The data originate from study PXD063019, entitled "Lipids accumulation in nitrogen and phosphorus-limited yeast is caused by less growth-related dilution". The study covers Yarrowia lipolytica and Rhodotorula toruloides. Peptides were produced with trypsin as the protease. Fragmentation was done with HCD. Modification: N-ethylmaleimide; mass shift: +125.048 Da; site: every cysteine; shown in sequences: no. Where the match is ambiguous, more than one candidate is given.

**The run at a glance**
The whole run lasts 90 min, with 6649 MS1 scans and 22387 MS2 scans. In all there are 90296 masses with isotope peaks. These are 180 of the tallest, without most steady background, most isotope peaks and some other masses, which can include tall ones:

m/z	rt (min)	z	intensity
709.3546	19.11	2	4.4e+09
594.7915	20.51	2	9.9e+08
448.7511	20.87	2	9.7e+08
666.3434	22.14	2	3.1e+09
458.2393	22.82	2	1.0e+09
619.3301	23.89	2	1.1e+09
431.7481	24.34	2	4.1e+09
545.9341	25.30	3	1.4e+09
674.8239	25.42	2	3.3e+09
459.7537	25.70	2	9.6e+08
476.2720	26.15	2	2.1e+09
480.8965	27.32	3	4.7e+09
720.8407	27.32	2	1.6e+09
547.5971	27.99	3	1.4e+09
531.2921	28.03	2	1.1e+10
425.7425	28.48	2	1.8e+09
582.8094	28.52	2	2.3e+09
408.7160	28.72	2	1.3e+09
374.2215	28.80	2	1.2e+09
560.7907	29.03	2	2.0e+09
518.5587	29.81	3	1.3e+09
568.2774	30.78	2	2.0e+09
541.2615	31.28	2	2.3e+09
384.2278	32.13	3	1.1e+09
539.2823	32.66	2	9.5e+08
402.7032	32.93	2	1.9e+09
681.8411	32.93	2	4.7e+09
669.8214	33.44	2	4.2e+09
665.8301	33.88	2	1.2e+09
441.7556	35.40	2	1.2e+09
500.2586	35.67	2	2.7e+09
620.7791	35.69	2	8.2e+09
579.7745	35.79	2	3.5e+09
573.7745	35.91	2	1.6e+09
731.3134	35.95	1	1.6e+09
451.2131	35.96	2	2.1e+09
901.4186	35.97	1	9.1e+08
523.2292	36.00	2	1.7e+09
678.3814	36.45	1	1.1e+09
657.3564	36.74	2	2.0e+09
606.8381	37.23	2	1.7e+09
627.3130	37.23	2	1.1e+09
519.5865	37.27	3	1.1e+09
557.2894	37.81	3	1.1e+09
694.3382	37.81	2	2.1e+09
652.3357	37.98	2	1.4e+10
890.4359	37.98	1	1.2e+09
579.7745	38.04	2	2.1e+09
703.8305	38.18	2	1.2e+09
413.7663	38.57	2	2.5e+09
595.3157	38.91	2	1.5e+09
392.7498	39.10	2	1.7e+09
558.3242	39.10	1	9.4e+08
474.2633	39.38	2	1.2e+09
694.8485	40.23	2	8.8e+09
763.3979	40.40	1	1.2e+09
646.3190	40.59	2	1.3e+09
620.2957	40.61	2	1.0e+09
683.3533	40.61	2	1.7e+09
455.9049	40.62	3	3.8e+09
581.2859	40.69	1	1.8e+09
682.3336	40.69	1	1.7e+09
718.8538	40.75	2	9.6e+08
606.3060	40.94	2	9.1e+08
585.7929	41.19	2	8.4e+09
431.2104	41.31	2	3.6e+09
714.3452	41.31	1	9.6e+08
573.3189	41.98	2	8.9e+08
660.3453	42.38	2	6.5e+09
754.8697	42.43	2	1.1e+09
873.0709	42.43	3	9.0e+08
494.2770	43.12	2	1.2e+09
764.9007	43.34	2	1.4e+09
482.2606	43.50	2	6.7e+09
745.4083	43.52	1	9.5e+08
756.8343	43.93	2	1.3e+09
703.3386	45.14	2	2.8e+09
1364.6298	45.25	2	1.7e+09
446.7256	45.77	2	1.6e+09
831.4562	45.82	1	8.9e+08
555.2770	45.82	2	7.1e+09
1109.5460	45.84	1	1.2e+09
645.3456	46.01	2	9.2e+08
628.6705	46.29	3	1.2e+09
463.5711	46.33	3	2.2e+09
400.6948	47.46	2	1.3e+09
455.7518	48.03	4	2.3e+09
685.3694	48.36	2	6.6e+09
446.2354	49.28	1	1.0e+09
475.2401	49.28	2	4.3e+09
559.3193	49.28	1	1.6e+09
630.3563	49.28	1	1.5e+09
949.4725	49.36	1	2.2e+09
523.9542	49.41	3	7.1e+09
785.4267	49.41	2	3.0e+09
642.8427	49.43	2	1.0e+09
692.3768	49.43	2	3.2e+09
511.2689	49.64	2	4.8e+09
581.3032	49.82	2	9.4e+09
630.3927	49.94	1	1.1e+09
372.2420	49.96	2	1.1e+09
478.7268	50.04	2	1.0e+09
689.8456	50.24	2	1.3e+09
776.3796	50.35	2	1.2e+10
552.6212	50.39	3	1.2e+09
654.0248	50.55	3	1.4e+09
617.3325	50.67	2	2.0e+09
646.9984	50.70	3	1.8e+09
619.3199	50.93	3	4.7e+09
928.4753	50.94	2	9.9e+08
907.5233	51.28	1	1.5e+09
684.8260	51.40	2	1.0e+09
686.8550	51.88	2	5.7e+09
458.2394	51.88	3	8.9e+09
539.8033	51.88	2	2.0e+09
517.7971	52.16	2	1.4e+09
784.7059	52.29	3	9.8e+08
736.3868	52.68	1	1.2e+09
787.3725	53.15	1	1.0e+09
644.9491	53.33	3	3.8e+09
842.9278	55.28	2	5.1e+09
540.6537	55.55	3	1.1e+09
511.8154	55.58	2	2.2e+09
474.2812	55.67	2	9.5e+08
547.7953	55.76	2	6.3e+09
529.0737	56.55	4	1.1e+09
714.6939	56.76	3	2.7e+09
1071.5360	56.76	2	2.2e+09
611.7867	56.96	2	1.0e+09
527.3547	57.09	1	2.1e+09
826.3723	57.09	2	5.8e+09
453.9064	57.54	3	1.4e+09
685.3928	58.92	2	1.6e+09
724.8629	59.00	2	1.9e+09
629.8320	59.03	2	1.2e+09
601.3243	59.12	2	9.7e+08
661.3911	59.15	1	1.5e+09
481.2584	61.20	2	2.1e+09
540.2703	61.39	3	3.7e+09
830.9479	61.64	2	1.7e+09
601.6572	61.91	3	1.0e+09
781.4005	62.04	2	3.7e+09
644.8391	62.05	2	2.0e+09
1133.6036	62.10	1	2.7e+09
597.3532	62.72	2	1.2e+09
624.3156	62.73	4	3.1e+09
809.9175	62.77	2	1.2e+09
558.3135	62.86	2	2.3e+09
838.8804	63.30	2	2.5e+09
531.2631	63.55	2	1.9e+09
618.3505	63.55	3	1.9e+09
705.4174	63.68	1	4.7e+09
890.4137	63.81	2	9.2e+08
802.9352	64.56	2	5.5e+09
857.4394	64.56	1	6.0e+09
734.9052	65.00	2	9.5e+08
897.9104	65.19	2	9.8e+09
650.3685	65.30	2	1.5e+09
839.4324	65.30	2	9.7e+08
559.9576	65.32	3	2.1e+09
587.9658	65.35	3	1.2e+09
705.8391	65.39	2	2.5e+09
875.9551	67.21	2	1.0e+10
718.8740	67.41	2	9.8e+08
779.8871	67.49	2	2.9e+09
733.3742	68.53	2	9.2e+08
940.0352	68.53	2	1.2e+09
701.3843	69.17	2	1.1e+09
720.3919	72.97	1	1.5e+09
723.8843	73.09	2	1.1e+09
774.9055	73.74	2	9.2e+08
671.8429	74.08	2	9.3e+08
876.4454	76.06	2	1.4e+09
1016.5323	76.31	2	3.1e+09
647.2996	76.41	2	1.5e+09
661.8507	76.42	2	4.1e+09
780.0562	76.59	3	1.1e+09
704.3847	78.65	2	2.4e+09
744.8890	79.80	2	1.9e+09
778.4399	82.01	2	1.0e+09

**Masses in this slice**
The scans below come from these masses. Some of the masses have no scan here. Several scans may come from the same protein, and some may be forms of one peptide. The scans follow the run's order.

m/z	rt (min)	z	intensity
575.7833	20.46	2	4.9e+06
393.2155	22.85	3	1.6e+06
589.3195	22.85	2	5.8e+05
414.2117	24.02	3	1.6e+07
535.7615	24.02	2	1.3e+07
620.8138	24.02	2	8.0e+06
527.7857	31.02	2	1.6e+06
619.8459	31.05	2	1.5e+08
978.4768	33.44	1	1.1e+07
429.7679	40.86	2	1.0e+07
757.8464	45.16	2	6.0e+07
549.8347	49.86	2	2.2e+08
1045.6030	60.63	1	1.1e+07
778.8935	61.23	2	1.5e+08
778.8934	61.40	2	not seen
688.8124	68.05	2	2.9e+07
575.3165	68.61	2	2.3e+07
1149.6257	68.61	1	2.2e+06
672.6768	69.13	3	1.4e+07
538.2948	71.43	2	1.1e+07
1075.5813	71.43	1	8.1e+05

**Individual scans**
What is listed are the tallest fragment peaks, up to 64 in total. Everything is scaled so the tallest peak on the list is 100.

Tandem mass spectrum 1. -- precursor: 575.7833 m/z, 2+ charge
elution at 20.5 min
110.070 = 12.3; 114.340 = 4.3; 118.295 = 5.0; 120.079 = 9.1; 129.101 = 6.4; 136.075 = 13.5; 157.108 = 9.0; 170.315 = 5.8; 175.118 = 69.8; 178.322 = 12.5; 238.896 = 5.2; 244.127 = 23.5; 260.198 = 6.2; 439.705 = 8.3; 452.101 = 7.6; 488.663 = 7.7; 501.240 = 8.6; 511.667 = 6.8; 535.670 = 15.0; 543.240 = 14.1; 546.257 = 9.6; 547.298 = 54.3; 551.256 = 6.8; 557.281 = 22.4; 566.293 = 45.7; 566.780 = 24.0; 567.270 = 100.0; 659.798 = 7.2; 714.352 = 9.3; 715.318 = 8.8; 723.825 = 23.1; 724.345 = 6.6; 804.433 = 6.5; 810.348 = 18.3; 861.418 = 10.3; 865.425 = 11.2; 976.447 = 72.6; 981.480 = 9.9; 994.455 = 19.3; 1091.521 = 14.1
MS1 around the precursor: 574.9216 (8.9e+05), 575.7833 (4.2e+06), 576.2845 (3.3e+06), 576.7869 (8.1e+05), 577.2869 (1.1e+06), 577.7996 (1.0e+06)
Ions assigned: 175.118: y1 +R, 551.256: y4 +NFD, 994.455: y8, 501.240: b4, 714.352: b6 +VN, 861.418: b7 +F, 976.447: b8 +D, 157.108: y1-H2O, 566.780: precursor-H2O++, 567.270: precursor-NH3++, 120.079: imm F
Matches:
  RESQVNFDR - 98%

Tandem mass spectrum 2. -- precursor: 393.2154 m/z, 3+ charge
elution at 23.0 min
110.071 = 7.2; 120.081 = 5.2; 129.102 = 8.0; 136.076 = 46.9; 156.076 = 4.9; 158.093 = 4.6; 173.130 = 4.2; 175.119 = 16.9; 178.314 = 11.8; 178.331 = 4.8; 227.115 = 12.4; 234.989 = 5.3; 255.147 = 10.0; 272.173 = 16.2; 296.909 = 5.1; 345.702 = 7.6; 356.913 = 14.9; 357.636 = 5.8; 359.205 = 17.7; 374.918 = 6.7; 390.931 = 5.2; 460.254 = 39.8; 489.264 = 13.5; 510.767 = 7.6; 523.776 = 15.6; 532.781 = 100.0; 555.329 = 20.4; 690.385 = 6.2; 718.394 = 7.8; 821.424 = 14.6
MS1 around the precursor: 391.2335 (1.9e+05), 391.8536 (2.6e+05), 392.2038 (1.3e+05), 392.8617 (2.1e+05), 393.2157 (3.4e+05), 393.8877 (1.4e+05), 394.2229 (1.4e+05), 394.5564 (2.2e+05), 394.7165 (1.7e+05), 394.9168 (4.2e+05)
Ions assigned: 175.119: y1 +R, 272.173: y2 +P, 359.205: y3 +S, 460.254: y4 +T, 821.424: y7 +PTY, 489.264: y8++ +R, 532.781: y9++ +S, 555.329: b5, 718.394: b6 +Y, 158.093: y1-NH3, 255.147: y2-NH3, 523.776: y9-H2O++, 173.130: a2, 136.076: imm Y
Matches:
  LSRPTYTSPR - 99%

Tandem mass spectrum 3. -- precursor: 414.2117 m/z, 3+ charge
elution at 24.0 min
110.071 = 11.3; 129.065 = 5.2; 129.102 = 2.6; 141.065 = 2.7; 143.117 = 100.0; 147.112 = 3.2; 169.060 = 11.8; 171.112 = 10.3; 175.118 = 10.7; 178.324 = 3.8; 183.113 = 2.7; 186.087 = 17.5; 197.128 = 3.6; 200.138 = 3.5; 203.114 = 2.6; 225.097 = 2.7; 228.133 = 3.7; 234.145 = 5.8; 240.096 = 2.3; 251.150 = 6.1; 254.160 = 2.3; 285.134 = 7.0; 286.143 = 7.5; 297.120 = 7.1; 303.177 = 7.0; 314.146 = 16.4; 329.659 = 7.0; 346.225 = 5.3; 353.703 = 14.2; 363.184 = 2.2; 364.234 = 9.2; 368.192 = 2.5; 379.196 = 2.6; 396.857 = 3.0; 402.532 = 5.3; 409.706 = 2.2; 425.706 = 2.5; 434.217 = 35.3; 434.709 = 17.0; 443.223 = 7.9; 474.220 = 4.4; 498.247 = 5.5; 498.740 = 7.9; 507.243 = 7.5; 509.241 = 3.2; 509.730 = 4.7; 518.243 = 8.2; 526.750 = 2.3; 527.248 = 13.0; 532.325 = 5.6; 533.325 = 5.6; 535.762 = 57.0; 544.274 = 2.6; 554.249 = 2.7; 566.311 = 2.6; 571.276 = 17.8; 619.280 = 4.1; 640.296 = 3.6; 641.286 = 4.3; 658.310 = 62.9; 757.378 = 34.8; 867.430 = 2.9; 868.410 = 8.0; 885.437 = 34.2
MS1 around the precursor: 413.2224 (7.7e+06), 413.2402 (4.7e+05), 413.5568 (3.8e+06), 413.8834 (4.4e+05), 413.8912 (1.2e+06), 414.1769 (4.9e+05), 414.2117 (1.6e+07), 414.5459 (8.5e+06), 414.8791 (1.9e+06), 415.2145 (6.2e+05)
Ions assigned: 175.118: y1 +R, 303.177: y2 +Q, 434.217: y3 +M, 571.276: y4 +H, 286.143: y4++, 658.310: y5 +S, 329.659: y5++, 757.378: y6 +V, 379.196: y6++, 885.437: y7 +Q, 443.223: y7++, 535.762: y9++ +GQ, 171.112: b2 +GI, 228.133: b3 +G, 554.249: y4-NH3, 640.296: y5-H2O, 641.286: y5-NH3, 867.430: y7-H2O, 868.410: y7-NH3, 434.709: y7-NH3++, 498.247: y8-H2O++, 498.740: y8-NH3++, 526.750: y9-H2O++, 527.248: y9-NH3++, 143.117: a2, 200.138: a3, 186.087: internal-GQ, 225.097: internal-SH, 314.146: internal-GQQ, 110.071: imm H
Matches:
  GIGQQVSHMQR - 99%

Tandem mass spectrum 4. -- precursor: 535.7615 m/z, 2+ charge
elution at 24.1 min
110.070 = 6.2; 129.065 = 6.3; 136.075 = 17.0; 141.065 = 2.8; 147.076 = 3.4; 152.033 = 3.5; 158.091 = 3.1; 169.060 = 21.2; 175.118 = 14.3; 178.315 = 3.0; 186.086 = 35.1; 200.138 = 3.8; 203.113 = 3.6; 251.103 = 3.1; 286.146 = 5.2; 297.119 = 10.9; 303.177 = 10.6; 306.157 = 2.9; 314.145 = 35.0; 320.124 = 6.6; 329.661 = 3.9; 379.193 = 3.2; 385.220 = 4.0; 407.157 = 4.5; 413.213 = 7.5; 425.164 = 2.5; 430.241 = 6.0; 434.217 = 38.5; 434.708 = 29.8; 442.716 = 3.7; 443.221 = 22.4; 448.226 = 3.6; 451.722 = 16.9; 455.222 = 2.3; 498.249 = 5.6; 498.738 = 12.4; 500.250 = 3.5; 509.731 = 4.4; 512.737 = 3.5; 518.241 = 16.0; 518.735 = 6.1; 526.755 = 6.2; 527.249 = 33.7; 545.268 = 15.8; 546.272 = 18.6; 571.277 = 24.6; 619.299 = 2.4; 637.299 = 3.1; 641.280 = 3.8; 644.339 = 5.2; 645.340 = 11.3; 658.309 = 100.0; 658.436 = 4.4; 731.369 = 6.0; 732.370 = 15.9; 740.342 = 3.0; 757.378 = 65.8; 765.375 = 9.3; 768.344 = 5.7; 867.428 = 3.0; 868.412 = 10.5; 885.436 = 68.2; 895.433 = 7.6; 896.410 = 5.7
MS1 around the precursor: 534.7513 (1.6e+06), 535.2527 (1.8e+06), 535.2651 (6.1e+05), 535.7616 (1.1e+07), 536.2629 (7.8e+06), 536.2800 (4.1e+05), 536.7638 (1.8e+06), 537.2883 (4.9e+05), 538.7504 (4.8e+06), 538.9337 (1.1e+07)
Relative to scan 3, the neutral mass is about 170.10 Da lighter. The two peak together, so the shorter may have broken off the longer in the ion source. Recurring here: that scan's y4, y4++, y5, y5++, y6, y6++, y7 and y7++.
Ions assigned: 175.118: y1 +R, 303.177: y2 +Q, 434.217: y3 +M, 571.277: y4 +H, 286.146: y4++, 658.309: y5 +S, 329.661: y5++, 757.378: y6 +V, 379.193: y6++, 885.436: y7 +Q, 443.221: y7++, 186.086: b2 +GQ, 314.145: b3 +Q, 413.213: b4 +V, 500.250: b5 +S, 637.299: b6 +H, 768.344: b7 +M, 896.410: b8 +Q, 641.280: y5-NH3, 740.342: y6-NH3, 867.428: y7-H2O, 868.412: y7-NH3, 434.708: y7-NH3++, 498.249: y8-H2O++, 498.738: y8-NH3++, 169.060: b2-NH3, 297.119: b3-NH3, 619.299: b6-H2O, 158.091: a2, 385.220: a4, 526.755: precursor-H2O++, 527.249: precursor-NH3++, 110.070: imm H
Matches:
  GQQVSHMQR - 99%

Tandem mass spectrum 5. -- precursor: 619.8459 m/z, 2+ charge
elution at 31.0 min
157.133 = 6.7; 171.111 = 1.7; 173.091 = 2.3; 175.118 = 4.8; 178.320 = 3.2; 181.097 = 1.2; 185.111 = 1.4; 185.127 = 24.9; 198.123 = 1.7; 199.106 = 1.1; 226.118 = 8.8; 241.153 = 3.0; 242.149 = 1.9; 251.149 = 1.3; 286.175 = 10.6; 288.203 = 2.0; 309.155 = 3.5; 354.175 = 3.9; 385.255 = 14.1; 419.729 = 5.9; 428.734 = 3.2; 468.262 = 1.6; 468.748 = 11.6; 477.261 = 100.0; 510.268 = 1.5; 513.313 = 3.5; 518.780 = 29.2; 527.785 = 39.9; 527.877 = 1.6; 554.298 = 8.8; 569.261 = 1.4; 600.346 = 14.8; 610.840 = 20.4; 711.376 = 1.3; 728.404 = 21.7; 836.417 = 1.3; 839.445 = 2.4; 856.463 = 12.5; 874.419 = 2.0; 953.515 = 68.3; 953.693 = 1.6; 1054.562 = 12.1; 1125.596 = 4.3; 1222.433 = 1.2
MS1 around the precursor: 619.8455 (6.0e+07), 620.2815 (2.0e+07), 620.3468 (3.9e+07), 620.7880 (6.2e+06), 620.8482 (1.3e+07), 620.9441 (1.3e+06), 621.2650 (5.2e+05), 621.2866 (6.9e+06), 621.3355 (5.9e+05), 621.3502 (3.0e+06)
Ions assigned: 175.118: y1 +R, 288.203: y2 +L, 385.255: y3 +P, 513.313: y4 +Q, 600.346: y5 +S, 728.404: y6 +Q, 856.463: y7 +Q, 428.734: y7++, 953.515: y8 +P, 477.261: y8++, 1054.562: y9 +T, 527.785: y9++, 1125.596: y10 +A, 185.127: b2 +IA, 286.175: b3 +T, 711.376: y6-NH3, 419.729: y7-H2O++, 468.748: y8-NH3++, 518.780: y9-H2O++, 554.298: y10-H2O++, 836.417: b8-H2O, 157.133: a2, 610.840: precursor-H2O++, 171.111: internal-TP-CO, 173.091: internal-AT, 181.097: internal-TP-H2O, 198.123: internal-PQ-CO, 199.106: internal-TP, 226.118: internal-PQ, 354.175: internal-PQQ
Matches:
  IATPQQSQPLR - 99%

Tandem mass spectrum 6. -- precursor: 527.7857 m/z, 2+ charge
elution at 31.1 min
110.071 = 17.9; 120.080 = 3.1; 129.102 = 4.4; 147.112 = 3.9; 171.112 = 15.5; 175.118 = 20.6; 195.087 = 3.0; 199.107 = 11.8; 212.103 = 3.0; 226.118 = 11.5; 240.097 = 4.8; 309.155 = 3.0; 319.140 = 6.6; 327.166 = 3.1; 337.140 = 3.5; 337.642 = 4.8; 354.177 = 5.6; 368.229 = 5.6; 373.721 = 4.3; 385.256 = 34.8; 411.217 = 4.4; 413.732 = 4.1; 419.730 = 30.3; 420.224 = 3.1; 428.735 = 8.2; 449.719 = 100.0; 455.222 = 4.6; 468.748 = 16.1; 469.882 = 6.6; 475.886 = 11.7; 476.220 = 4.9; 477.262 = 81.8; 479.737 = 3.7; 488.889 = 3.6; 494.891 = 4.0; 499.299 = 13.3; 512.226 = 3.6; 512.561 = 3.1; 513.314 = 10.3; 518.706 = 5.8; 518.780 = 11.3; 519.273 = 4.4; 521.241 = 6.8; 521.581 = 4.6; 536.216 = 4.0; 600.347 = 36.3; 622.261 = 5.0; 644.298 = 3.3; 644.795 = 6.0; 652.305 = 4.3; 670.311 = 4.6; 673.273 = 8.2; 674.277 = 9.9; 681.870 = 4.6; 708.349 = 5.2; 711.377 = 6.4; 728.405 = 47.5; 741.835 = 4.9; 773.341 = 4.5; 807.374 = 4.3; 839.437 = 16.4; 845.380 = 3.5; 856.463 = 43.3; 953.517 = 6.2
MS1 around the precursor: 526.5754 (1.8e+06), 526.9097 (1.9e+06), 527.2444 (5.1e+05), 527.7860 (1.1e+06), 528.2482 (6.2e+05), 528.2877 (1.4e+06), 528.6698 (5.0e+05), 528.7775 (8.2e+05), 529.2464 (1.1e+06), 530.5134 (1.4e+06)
Relative to scan 5, the neutral mass is about 184.12 Da lighter. The two peak together, so the shorter may have broken off the longer in the ion source. The peaks in common include that scan's y3, y4, y5, y6, y7, y7++, y8 and y8++.
Ions assigned: 175.118: y1 +R, 385.256: y3 +PL, 513.314: y4 +Q, 600.347: y5 +S, 728.405: y6 +Q, 856.463: y7 +Q, 428.735: y7++, 953.517: y8 +P, 477.262: y8++, 199.107: b2 +TP, 327.166: b3 +Q, 455.222: b4 +Q, 670.311: b6 +SQ, 368.229: y3-NH3, 711.377: y6-NH3, 839.437: y7-NH3, 419.730: y7-H2O++, 420.224: y7-NH3++, 468.748: y8-NH3++, 309.155: b3-H2O, 652.305: b6-H2O, 171.112: a2, 518.780: precursor-H2O++, 519.273: precursor-NH3++, 226.118: internal-PQ, 354.177: internal-PQQ
Matches:
  TPQQSQPLR - 99%

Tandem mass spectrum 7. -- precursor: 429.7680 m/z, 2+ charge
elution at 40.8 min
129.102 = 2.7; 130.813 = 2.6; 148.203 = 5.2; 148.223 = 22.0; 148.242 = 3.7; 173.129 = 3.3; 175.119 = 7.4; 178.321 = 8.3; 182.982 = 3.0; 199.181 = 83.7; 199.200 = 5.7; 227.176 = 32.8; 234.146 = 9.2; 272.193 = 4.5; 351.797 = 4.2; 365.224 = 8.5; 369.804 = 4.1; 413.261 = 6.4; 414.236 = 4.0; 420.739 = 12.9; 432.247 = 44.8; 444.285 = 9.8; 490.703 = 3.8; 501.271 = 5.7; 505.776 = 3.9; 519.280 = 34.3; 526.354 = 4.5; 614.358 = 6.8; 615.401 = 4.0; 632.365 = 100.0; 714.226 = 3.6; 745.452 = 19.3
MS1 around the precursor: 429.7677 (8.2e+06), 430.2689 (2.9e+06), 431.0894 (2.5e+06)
Ions assigned: 234.146: y2 +SK, 432.247: y4 +PT, 519.280: y5 +S, 632.365: y6 +I, 745.452: y7 +L, 227.176: b2 +LL, 129.102: y1-H2O, 414.236: y4-H2O, 501.271: y5-H2O, 614.358: y6-H2O, 199.181: a2
Matches:
  LLISPTSK - 99%

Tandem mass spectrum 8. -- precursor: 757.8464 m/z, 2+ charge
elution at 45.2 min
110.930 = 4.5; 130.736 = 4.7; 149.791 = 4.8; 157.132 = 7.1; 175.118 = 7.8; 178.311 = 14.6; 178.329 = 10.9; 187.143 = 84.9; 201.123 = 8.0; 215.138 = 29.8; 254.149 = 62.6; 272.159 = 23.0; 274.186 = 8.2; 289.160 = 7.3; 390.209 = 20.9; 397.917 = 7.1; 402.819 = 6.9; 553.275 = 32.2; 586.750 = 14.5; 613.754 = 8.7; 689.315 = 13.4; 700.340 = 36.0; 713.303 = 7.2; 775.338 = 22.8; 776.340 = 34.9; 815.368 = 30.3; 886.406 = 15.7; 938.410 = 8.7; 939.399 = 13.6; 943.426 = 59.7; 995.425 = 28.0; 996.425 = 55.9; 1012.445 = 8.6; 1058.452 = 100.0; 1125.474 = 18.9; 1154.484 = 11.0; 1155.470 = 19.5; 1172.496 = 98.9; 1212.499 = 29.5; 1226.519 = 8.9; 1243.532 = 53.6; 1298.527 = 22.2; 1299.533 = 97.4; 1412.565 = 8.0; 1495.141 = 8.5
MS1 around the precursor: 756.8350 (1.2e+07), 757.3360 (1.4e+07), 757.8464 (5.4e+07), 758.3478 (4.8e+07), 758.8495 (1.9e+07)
Ions assigned: 175.118: y1 +R, 289.160: y2 +N, 390.209: y3 +T, 553.275: y4 +Y, 700.340: y5 +F, 886.406: y7 +AD, 943.426: y8 +G, 1058.452: y9 +N(+0.98), 1172.496: y10 +N, 586.750: y10++, 1243.532: y11 +A, 272.159: b3 +ASL, 1125.474: b11, 1226.519: b12 +T, 1154.484: y10-H2O, 1155.470: y10-NH3, 613.754: y11-NH3++, 254.149: b3-H2O, 201.123: internal-SL
Matches:
  ASLANN(+0.98)GADFYTNR - 99%

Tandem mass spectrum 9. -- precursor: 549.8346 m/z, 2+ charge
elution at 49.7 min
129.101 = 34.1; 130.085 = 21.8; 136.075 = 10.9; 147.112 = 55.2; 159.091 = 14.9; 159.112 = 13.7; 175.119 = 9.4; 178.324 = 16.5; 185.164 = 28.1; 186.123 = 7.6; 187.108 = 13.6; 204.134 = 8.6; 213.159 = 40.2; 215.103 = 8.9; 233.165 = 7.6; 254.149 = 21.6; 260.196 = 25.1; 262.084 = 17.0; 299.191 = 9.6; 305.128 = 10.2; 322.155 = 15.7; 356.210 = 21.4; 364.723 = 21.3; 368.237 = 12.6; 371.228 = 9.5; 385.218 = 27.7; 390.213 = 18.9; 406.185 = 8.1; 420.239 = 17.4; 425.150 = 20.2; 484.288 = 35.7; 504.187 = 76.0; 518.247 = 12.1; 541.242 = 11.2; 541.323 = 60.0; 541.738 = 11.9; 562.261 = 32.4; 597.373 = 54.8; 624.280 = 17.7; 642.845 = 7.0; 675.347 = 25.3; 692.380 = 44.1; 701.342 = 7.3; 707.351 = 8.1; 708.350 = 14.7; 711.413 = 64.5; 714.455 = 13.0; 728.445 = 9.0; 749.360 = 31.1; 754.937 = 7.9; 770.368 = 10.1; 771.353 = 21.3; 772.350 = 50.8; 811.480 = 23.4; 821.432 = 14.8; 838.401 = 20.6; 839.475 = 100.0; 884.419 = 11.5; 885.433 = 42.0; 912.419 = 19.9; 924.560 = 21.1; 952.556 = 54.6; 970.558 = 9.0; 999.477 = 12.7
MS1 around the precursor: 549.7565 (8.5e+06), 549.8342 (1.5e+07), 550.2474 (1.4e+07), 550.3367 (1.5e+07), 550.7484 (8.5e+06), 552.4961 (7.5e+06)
Ions assigned: 147.112: y1 +K, 260.196: y2 +L, 714.455: y6, 385.218: b3 +RLD, 484.288: b4 +V, 597.373: b5 +L, 299.191: b5++, 711.413: b6 +N, 356.210: b6++, 839.475: b7 +Q, 420.239: b7++, 952.556: b8 +L, 129.101: y1-H2O, 130.085: y1-NH3, 371.228: y3-NH3, 924.560: y8-H2O, 811.480: a7, 541.323: precursor-NH3++, 185.164: internal-VL-CO, 187.108: internal-DV-CO, 213.159: internal-VL, 215.103: internal-DV
Matches:
  RLDVLNQLK - 99%
Probably co-isolated: M(+15.99)NYLGDWGK/2 at m/z 550.25, with 204.134: y2, 262.084: b2, 390.213: y3, 425.150: b3, 562.261: y5, 675.347: y6

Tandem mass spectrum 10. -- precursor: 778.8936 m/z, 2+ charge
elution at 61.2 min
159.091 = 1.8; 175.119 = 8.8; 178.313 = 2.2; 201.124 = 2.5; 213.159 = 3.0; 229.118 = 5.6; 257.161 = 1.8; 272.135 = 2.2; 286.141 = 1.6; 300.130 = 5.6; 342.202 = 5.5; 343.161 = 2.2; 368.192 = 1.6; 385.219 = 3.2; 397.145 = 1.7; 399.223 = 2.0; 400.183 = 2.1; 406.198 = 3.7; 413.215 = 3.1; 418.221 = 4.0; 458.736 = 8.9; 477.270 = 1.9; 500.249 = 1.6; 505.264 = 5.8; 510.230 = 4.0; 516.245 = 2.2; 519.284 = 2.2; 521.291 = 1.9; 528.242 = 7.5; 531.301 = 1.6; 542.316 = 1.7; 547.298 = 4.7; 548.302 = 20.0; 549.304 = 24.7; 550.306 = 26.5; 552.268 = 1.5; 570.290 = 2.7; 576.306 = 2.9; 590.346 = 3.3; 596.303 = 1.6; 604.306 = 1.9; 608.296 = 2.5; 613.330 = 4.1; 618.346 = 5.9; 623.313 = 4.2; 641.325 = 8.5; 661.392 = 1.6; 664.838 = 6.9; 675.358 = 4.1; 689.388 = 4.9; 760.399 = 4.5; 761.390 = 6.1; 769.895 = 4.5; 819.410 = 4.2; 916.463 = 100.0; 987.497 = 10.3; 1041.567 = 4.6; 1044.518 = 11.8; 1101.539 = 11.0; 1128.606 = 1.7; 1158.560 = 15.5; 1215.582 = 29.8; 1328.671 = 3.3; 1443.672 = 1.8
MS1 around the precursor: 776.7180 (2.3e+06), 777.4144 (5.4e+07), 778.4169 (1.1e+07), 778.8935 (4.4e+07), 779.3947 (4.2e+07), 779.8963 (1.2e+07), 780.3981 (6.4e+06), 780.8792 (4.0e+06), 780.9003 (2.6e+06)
Ions assigned: 175.119: y1 +R, 418.221: y3 +GW, 531.301: y4 +L, 675.358: y6 +GS, 819.410: y8 +GS, 916.463: y9 +P, 458.736: y9++, 987.497: y10 +A, 1044.518: y11 +G, 1101.539: y12 +G, 1158.560: y13 +G, 1215.582: y14 +G, 608.296: y14++, 1328.671: y15 +I, 664.838: y15++, 229.118: b2 +LD, 342.202: b3 +I, 399.223: b4 +G, 570.290: b7 +GGG, 641.325: b8 +A, 623.313: b8-H2O, 201.124: a2, 613.330: a8, 769.895: precursor-H2O++, 286.141: internal-DIG, 343.161: internal-DIGG, 159.091: imm W
Matches:
  LDIGGGGAPGSGSLGWR - 99%

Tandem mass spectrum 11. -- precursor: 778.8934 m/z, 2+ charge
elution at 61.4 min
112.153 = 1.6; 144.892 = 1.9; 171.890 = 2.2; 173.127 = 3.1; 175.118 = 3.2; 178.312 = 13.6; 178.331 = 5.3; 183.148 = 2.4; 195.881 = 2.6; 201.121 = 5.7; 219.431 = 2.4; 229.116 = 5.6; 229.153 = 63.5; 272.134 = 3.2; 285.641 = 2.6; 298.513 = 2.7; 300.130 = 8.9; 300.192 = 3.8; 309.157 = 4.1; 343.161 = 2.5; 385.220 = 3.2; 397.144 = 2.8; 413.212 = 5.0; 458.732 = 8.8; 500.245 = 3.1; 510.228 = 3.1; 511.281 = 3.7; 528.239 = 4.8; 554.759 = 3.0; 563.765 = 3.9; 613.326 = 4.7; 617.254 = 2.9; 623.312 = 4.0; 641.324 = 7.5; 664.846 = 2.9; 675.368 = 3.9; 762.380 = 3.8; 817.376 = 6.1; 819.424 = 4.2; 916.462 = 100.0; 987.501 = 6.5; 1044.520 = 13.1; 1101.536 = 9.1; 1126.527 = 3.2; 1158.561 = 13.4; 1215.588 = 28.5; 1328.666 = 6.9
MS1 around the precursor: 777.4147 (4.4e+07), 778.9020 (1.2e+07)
Same precursor as scan 10 and at about the same time. Shared peaks include scan 10's y9++, y10, y11, y12, y13, y14, y15 and y15++.
Ions assigned: 175.118: y1 +R, 675.368: y6, 762.380: y7 +S, 819.424: y8 +G, 916.462: y9 +P, 458.732: y9++, 987.501: y10 +A, 1044.520: y11 +G, 1101.536: y12 +G, 1158.561: y13 +G, 1215.588: y14 +G, 1328.666: y15 +I, 664.846: y15++, 229.116: b2 +LD, 641.324: b8, 623.312: b8-H2O, 201.121: a2, 613.326: a8, 343.161: internal-DIGG
Matches:
  LDIGGGGAPGSGSLGWR - 99%

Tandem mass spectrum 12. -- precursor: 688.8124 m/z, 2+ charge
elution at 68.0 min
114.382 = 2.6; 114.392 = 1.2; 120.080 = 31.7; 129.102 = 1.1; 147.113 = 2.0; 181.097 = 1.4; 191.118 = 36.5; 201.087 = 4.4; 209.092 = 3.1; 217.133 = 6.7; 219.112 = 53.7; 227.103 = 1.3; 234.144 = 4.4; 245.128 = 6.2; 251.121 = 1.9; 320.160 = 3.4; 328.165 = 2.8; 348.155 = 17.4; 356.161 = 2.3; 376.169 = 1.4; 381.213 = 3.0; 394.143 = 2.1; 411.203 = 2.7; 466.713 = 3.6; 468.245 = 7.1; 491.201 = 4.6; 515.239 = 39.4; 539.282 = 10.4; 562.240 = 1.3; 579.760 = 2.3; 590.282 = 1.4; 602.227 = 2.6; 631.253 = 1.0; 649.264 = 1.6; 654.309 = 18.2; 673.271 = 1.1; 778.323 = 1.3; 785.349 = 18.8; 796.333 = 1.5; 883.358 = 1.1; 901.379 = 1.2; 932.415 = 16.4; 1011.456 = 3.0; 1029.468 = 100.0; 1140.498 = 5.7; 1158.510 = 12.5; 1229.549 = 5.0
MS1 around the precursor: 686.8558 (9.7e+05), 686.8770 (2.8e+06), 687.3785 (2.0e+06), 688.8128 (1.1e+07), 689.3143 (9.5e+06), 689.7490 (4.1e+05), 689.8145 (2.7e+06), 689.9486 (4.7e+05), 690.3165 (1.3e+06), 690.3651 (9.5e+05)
Ions assigned: 147.113: y1 +K, 234.144: y2 +S, 381.213: y3 +F, 468.245: y4 +S, 539.282: y5 +A, 654.309: y6 +D, 785.349: y7 +M, 932.415: y8 +F, 466.713: y8++, 1029.468: y9 +P, 515.239: y9++, 1158.510: y10 +E, 579.760: y10++, 1229.549: y11 +A, 219.112: b2 +FA, 348.155: b3 +E, 129.102: y1-H2O, 1011.456: y9-H2O, 1140.498: y10-H2O, 191.118: a2, 320.160: a3, 201.087: internal-AE, 209.092: internal-EP-H2O, 217.133: internal-PF-CO, 227.103: internal-EP, 245.128: internal-PF, 376.169: internal-PFM, 394.143: internal-FMD, 649.264: internal-PFMDAS, 120.080: imm F
Matches:
  FAEPFMDASFSK - 99%

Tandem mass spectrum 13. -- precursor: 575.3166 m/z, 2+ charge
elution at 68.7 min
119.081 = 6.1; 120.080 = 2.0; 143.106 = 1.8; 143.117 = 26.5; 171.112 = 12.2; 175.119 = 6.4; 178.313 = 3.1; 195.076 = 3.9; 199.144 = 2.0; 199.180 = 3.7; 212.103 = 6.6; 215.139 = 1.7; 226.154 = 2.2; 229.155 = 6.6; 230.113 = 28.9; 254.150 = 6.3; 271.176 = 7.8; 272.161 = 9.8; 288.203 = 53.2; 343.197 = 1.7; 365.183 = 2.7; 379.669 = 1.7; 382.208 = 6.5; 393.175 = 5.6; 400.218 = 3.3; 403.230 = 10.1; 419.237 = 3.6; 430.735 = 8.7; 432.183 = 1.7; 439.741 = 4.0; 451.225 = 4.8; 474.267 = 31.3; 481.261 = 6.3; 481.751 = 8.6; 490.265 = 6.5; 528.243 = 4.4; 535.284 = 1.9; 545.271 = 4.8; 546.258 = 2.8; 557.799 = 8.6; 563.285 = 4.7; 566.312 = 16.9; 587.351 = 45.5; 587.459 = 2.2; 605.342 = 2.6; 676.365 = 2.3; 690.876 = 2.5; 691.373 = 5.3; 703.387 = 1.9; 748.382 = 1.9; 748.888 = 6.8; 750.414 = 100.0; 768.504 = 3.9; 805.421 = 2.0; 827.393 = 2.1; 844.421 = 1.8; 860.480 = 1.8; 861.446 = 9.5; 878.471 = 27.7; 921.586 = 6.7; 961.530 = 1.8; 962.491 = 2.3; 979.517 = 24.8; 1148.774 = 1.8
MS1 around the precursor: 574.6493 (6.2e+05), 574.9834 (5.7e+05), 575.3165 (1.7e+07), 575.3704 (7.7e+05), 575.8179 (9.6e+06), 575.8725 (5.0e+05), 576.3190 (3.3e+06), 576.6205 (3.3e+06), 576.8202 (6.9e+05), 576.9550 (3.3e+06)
Ions assigned: 175.119: y1 +R, 288.203: y2 +L, 403.230: y3 +D, 474.267: y4 +A, 587.351: y5 +I, 750.414: y6 +Y, 878.471: y7 +Q, 439.741: y7++, 979.517: y8 +T, 490.265: y8++, 171.112: b2 +GL, 272.161: b3 +T, 400.218: b4 +Q, 563.285: b5 +Y, 676.365: b6 +I, 271.176: y2-NH3, 861.446: y7-NH3, 430.735: y7-H2O++, 962.491: y8-NH3, 481.261: y8-H2O++, 481.751: y8-NH3++, 254.150: b3-H2O, 382.208: b4-H2O, 545.271: b5-H2O, 546.258: b5-NH3, 844.421: b8-H2O, 143.117: a2, 535.284: a5, 566.312: precursor-H2O++, 212.103: internal-TQ-H2O, 215.139: internal-LT, 230.113: internal-TQ, 343.197: internal-LTQ, 393.175: internal-TQY
Matches:
  GLTQYIADLR - 99%

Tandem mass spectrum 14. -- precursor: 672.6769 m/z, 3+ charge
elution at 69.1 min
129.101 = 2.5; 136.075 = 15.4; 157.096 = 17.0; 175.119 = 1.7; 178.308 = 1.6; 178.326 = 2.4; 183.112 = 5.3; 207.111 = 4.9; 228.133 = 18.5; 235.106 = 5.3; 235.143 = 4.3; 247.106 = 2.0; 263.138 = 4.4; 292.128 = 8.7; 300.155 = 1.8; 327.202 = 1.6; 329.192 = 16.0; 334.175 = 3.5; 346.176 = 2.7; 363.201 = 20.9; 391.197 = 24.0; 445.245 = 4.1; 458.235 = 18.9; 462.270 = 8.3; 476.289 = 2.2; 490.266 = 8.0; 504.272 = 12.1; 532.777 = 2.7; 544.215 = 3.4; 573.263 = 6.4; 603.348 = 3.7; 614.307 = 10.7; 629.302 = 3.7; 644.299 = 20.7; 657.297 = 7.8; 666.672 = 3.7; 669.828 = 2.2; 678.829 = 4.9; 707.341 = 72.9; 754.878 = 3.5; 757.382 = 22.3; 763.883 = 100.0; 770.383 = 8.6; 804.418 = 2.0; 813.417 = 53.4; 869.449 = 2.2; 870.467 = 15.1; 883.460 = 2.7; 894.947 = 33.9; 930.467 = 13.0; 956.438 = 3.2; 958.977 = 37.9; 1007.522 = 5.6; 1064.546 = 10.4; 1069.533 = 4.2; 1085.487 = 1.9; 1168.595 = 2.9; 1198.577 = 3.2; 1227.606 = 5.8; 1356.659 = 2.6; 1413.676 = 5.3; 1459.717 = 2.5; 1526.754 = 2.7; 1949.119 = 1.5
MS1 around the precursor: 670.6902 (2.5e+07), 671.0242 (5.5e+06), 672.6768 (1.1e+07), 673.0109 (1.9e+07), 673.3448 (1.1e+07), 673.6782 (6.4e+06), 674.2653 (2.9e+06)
Ions assigned: 175.119: y1 +R, 329.192: y3 +PG, 458.235: y4 +E, 573.263: y5 +D, 644.299: y6 +A, 757.382: y7 +I, 870.467: y8 +L, 1007.522: y9 +H, 1064.546: y10 +G, 532.777: y10++, 1227.606: y11 +Y, 614.307: y11++, 1356.659: y12 +E, 678.829: y12++, 1413.676: y13 +G, 707.341: y13++, 1526.754: y14 +L, 763.883: y14++, 813.417: y15++ +V, 894.947: y16++ +Y, 930.467: y17++ +A, 958.977: y18++ +G, 157.096: b2 +VG, 228.133: b3 +A, 391.197: b4 +Y, 490.266: b5 +V, 603.348: b6 +L, 669.828: y12-H2O++, 754.878: y14-H2O++, 804.418: y15-H2O++, 129.101: a2, 363.201: a4, 462.270: a5, 666.672: precursor-H2O+++, 207.111: internal-AY-CO, 235.106: internal-AY, 235.143: internal-YV-CO, 263.138: internal-YV, 292.128: internal-GAY, 300.155: internal-LGE, 334.175: internal-AYV, 136.075: imm Y
Matches:
  VGAYVLGEYGHLIADEPGR - 99%

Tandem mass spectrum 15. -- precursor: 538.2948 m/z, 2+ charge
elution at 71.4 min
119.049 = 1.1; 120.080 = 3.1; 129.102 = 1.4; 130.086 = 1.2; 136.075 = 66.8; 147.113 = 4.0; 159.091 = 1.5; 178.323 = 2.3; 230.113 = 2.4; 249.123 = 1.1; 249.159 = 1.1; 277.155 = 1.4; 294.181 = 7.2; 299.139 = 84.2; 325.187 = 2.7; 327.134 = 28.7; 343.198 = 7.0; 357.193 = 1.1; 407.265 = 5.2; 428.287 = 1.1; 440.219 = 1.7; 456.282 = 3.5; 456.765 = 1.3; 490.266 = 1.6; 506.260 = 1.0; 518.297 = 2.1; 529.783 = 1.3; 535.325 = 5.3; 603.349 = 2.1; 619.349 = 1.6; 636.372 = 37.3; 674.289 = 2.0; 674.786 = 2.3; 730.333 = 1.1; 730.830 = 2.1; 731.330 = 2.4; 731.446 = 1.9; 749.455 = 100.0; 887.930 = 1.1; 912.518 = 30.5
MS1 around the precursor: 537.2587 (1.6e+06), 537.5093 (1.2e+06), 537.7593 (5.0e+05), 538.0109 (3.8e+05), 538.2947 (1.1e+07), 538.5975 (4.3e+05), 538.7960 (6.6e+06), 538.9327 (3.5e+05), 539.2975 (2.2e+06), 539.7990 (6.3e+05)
Ions assigned: 147.113: y1 +K, 294.181: y2 +F, 407.265: y3 +L, 535.325: y4 +Q, 636.372: y5 +T, 749.455: y6 +I, 912.518: y7 +Y, 456.765: y7++, 327.134: b2 +YY, 440.219: b3 +I, 129.102: y1-H2O, 130.086: y1-NH3, 277.155: y2-NH3, 518.297: y4-NH3, 619.349: y5-NH3, 731.446: y6-H2O, 299.139: a2, 529.783: precursor-NH3++, 230.113: internal-TQ, 325.187: internal-ITQ-H2O, 343.198: internal-ITQ, 456.282: internal-ITQL, 490.266: internal-TQLF, 506.260: internal-YITQ, 120.080: imm F, 136.075: imm Y
Matches:
  YYITQLFK - 99%

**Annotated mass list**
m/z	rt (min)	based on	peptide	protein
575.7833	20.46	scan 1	RESQVNFDR	RING-type E3 ubiquitin transferase (A0A0K3CQK8)
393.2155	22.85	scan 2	LSRPTYTSPR	RING-type E3 ubiquitin transferase (A0A0K3CQK8)
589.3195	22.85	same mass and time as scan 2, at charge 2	LSRPTYTSPR	RING-type E3 ubiquitin transferase (A0A0K3CQK8)
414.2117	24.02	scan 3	GIGQQVSHMQR	RING-type E3 ubiquitin transferase (A0A0K3CQK8)
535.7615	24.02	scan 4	GQQVSHMQR	RING-type E3 ubiquitin transferase (A0A0K3CQK8)
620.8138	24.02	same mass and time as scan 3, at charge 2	GIGQQVSHMQR	RING-type E3 ubiquitin transferase (A0A0K3CQK8)
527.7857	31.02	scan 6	TPQQSQPLR	RING-type E3 ubiquitin transferase (A0A0K3CQK8)
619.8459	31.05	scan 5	IATPQQSQPLR	RING-type E3 ubiquitin transferase (A0A0K3CQK8)
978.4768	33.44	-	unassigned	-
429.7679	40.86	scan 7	LLISPTSK	AP-2 complex subunit alpha (A0A0K3CG15)
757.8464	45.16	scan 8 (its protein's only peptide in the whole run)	ASLANN(+0.98)GADFYTNR	mannan endo-1,4-beta-mannosidase (A0A0K3CTR6) (rests on one peptide)
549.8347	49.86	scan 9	RLDVLNQLK	RING-type E3 ubiquitin transferase (A0A0K3CQK8)
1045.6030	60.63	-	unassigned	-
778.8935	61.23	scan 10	LDIGGGGAPGSGSLGWR	RING-type E3 ubiquitin transferase (A0A0K3CQK8)
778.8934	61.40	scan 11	LDIGGGGAPGSGSLGWR	RING-type E3 ubiquitin transferase (A0A0K3CQK8)
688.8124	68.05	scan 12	FAEPFMDASFSK	RING-type E3 ubiquitin transferase (A0A0K3CQK8)
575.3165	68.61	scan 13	GLTQYIADLR	AP-2 complex subunit alpha (A0A0K3CG15)
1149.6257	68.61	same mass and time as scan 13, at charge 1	GLTQYIADLR	AP-2 complex subunit alpha (A0A0K3CG15)
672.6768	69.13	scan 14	VGAYVLGEYGHLIADEPGR	AP-2 complex subunit alpha (A0A0K3CG15)
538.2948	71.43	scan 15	YYITQLFK	RING-type E3 ubiquitin transferase (A0A0K3CQK8)
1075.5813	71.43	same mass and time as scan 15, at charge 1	YYITQLFK	RING-type E3 ubiquitin transferase (A0A0K3CQK8)

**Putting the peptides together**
- Scans 1, 2, 3, 4, 5, 6, 9, 10, 11, 12 and 15: 10 peptides of RING-type E3 ubiquitin transferase (FGENESH: predicted gene_14.171, A0A0K3CQK8). These scans cover residues 78-88, 215-223, 319-335, 487-498, 570-580, 735-744, 789-796 and 810-818 of its 1112 residues.
- Scans 7, 13 and 14: 3 peptides of AP-2 complex subunit alpha (FGENESH: predicted gene_8.380, A0A0K3CG15). These scans cover residues 8-17, 149-156 and 490-508 of its 978 residues.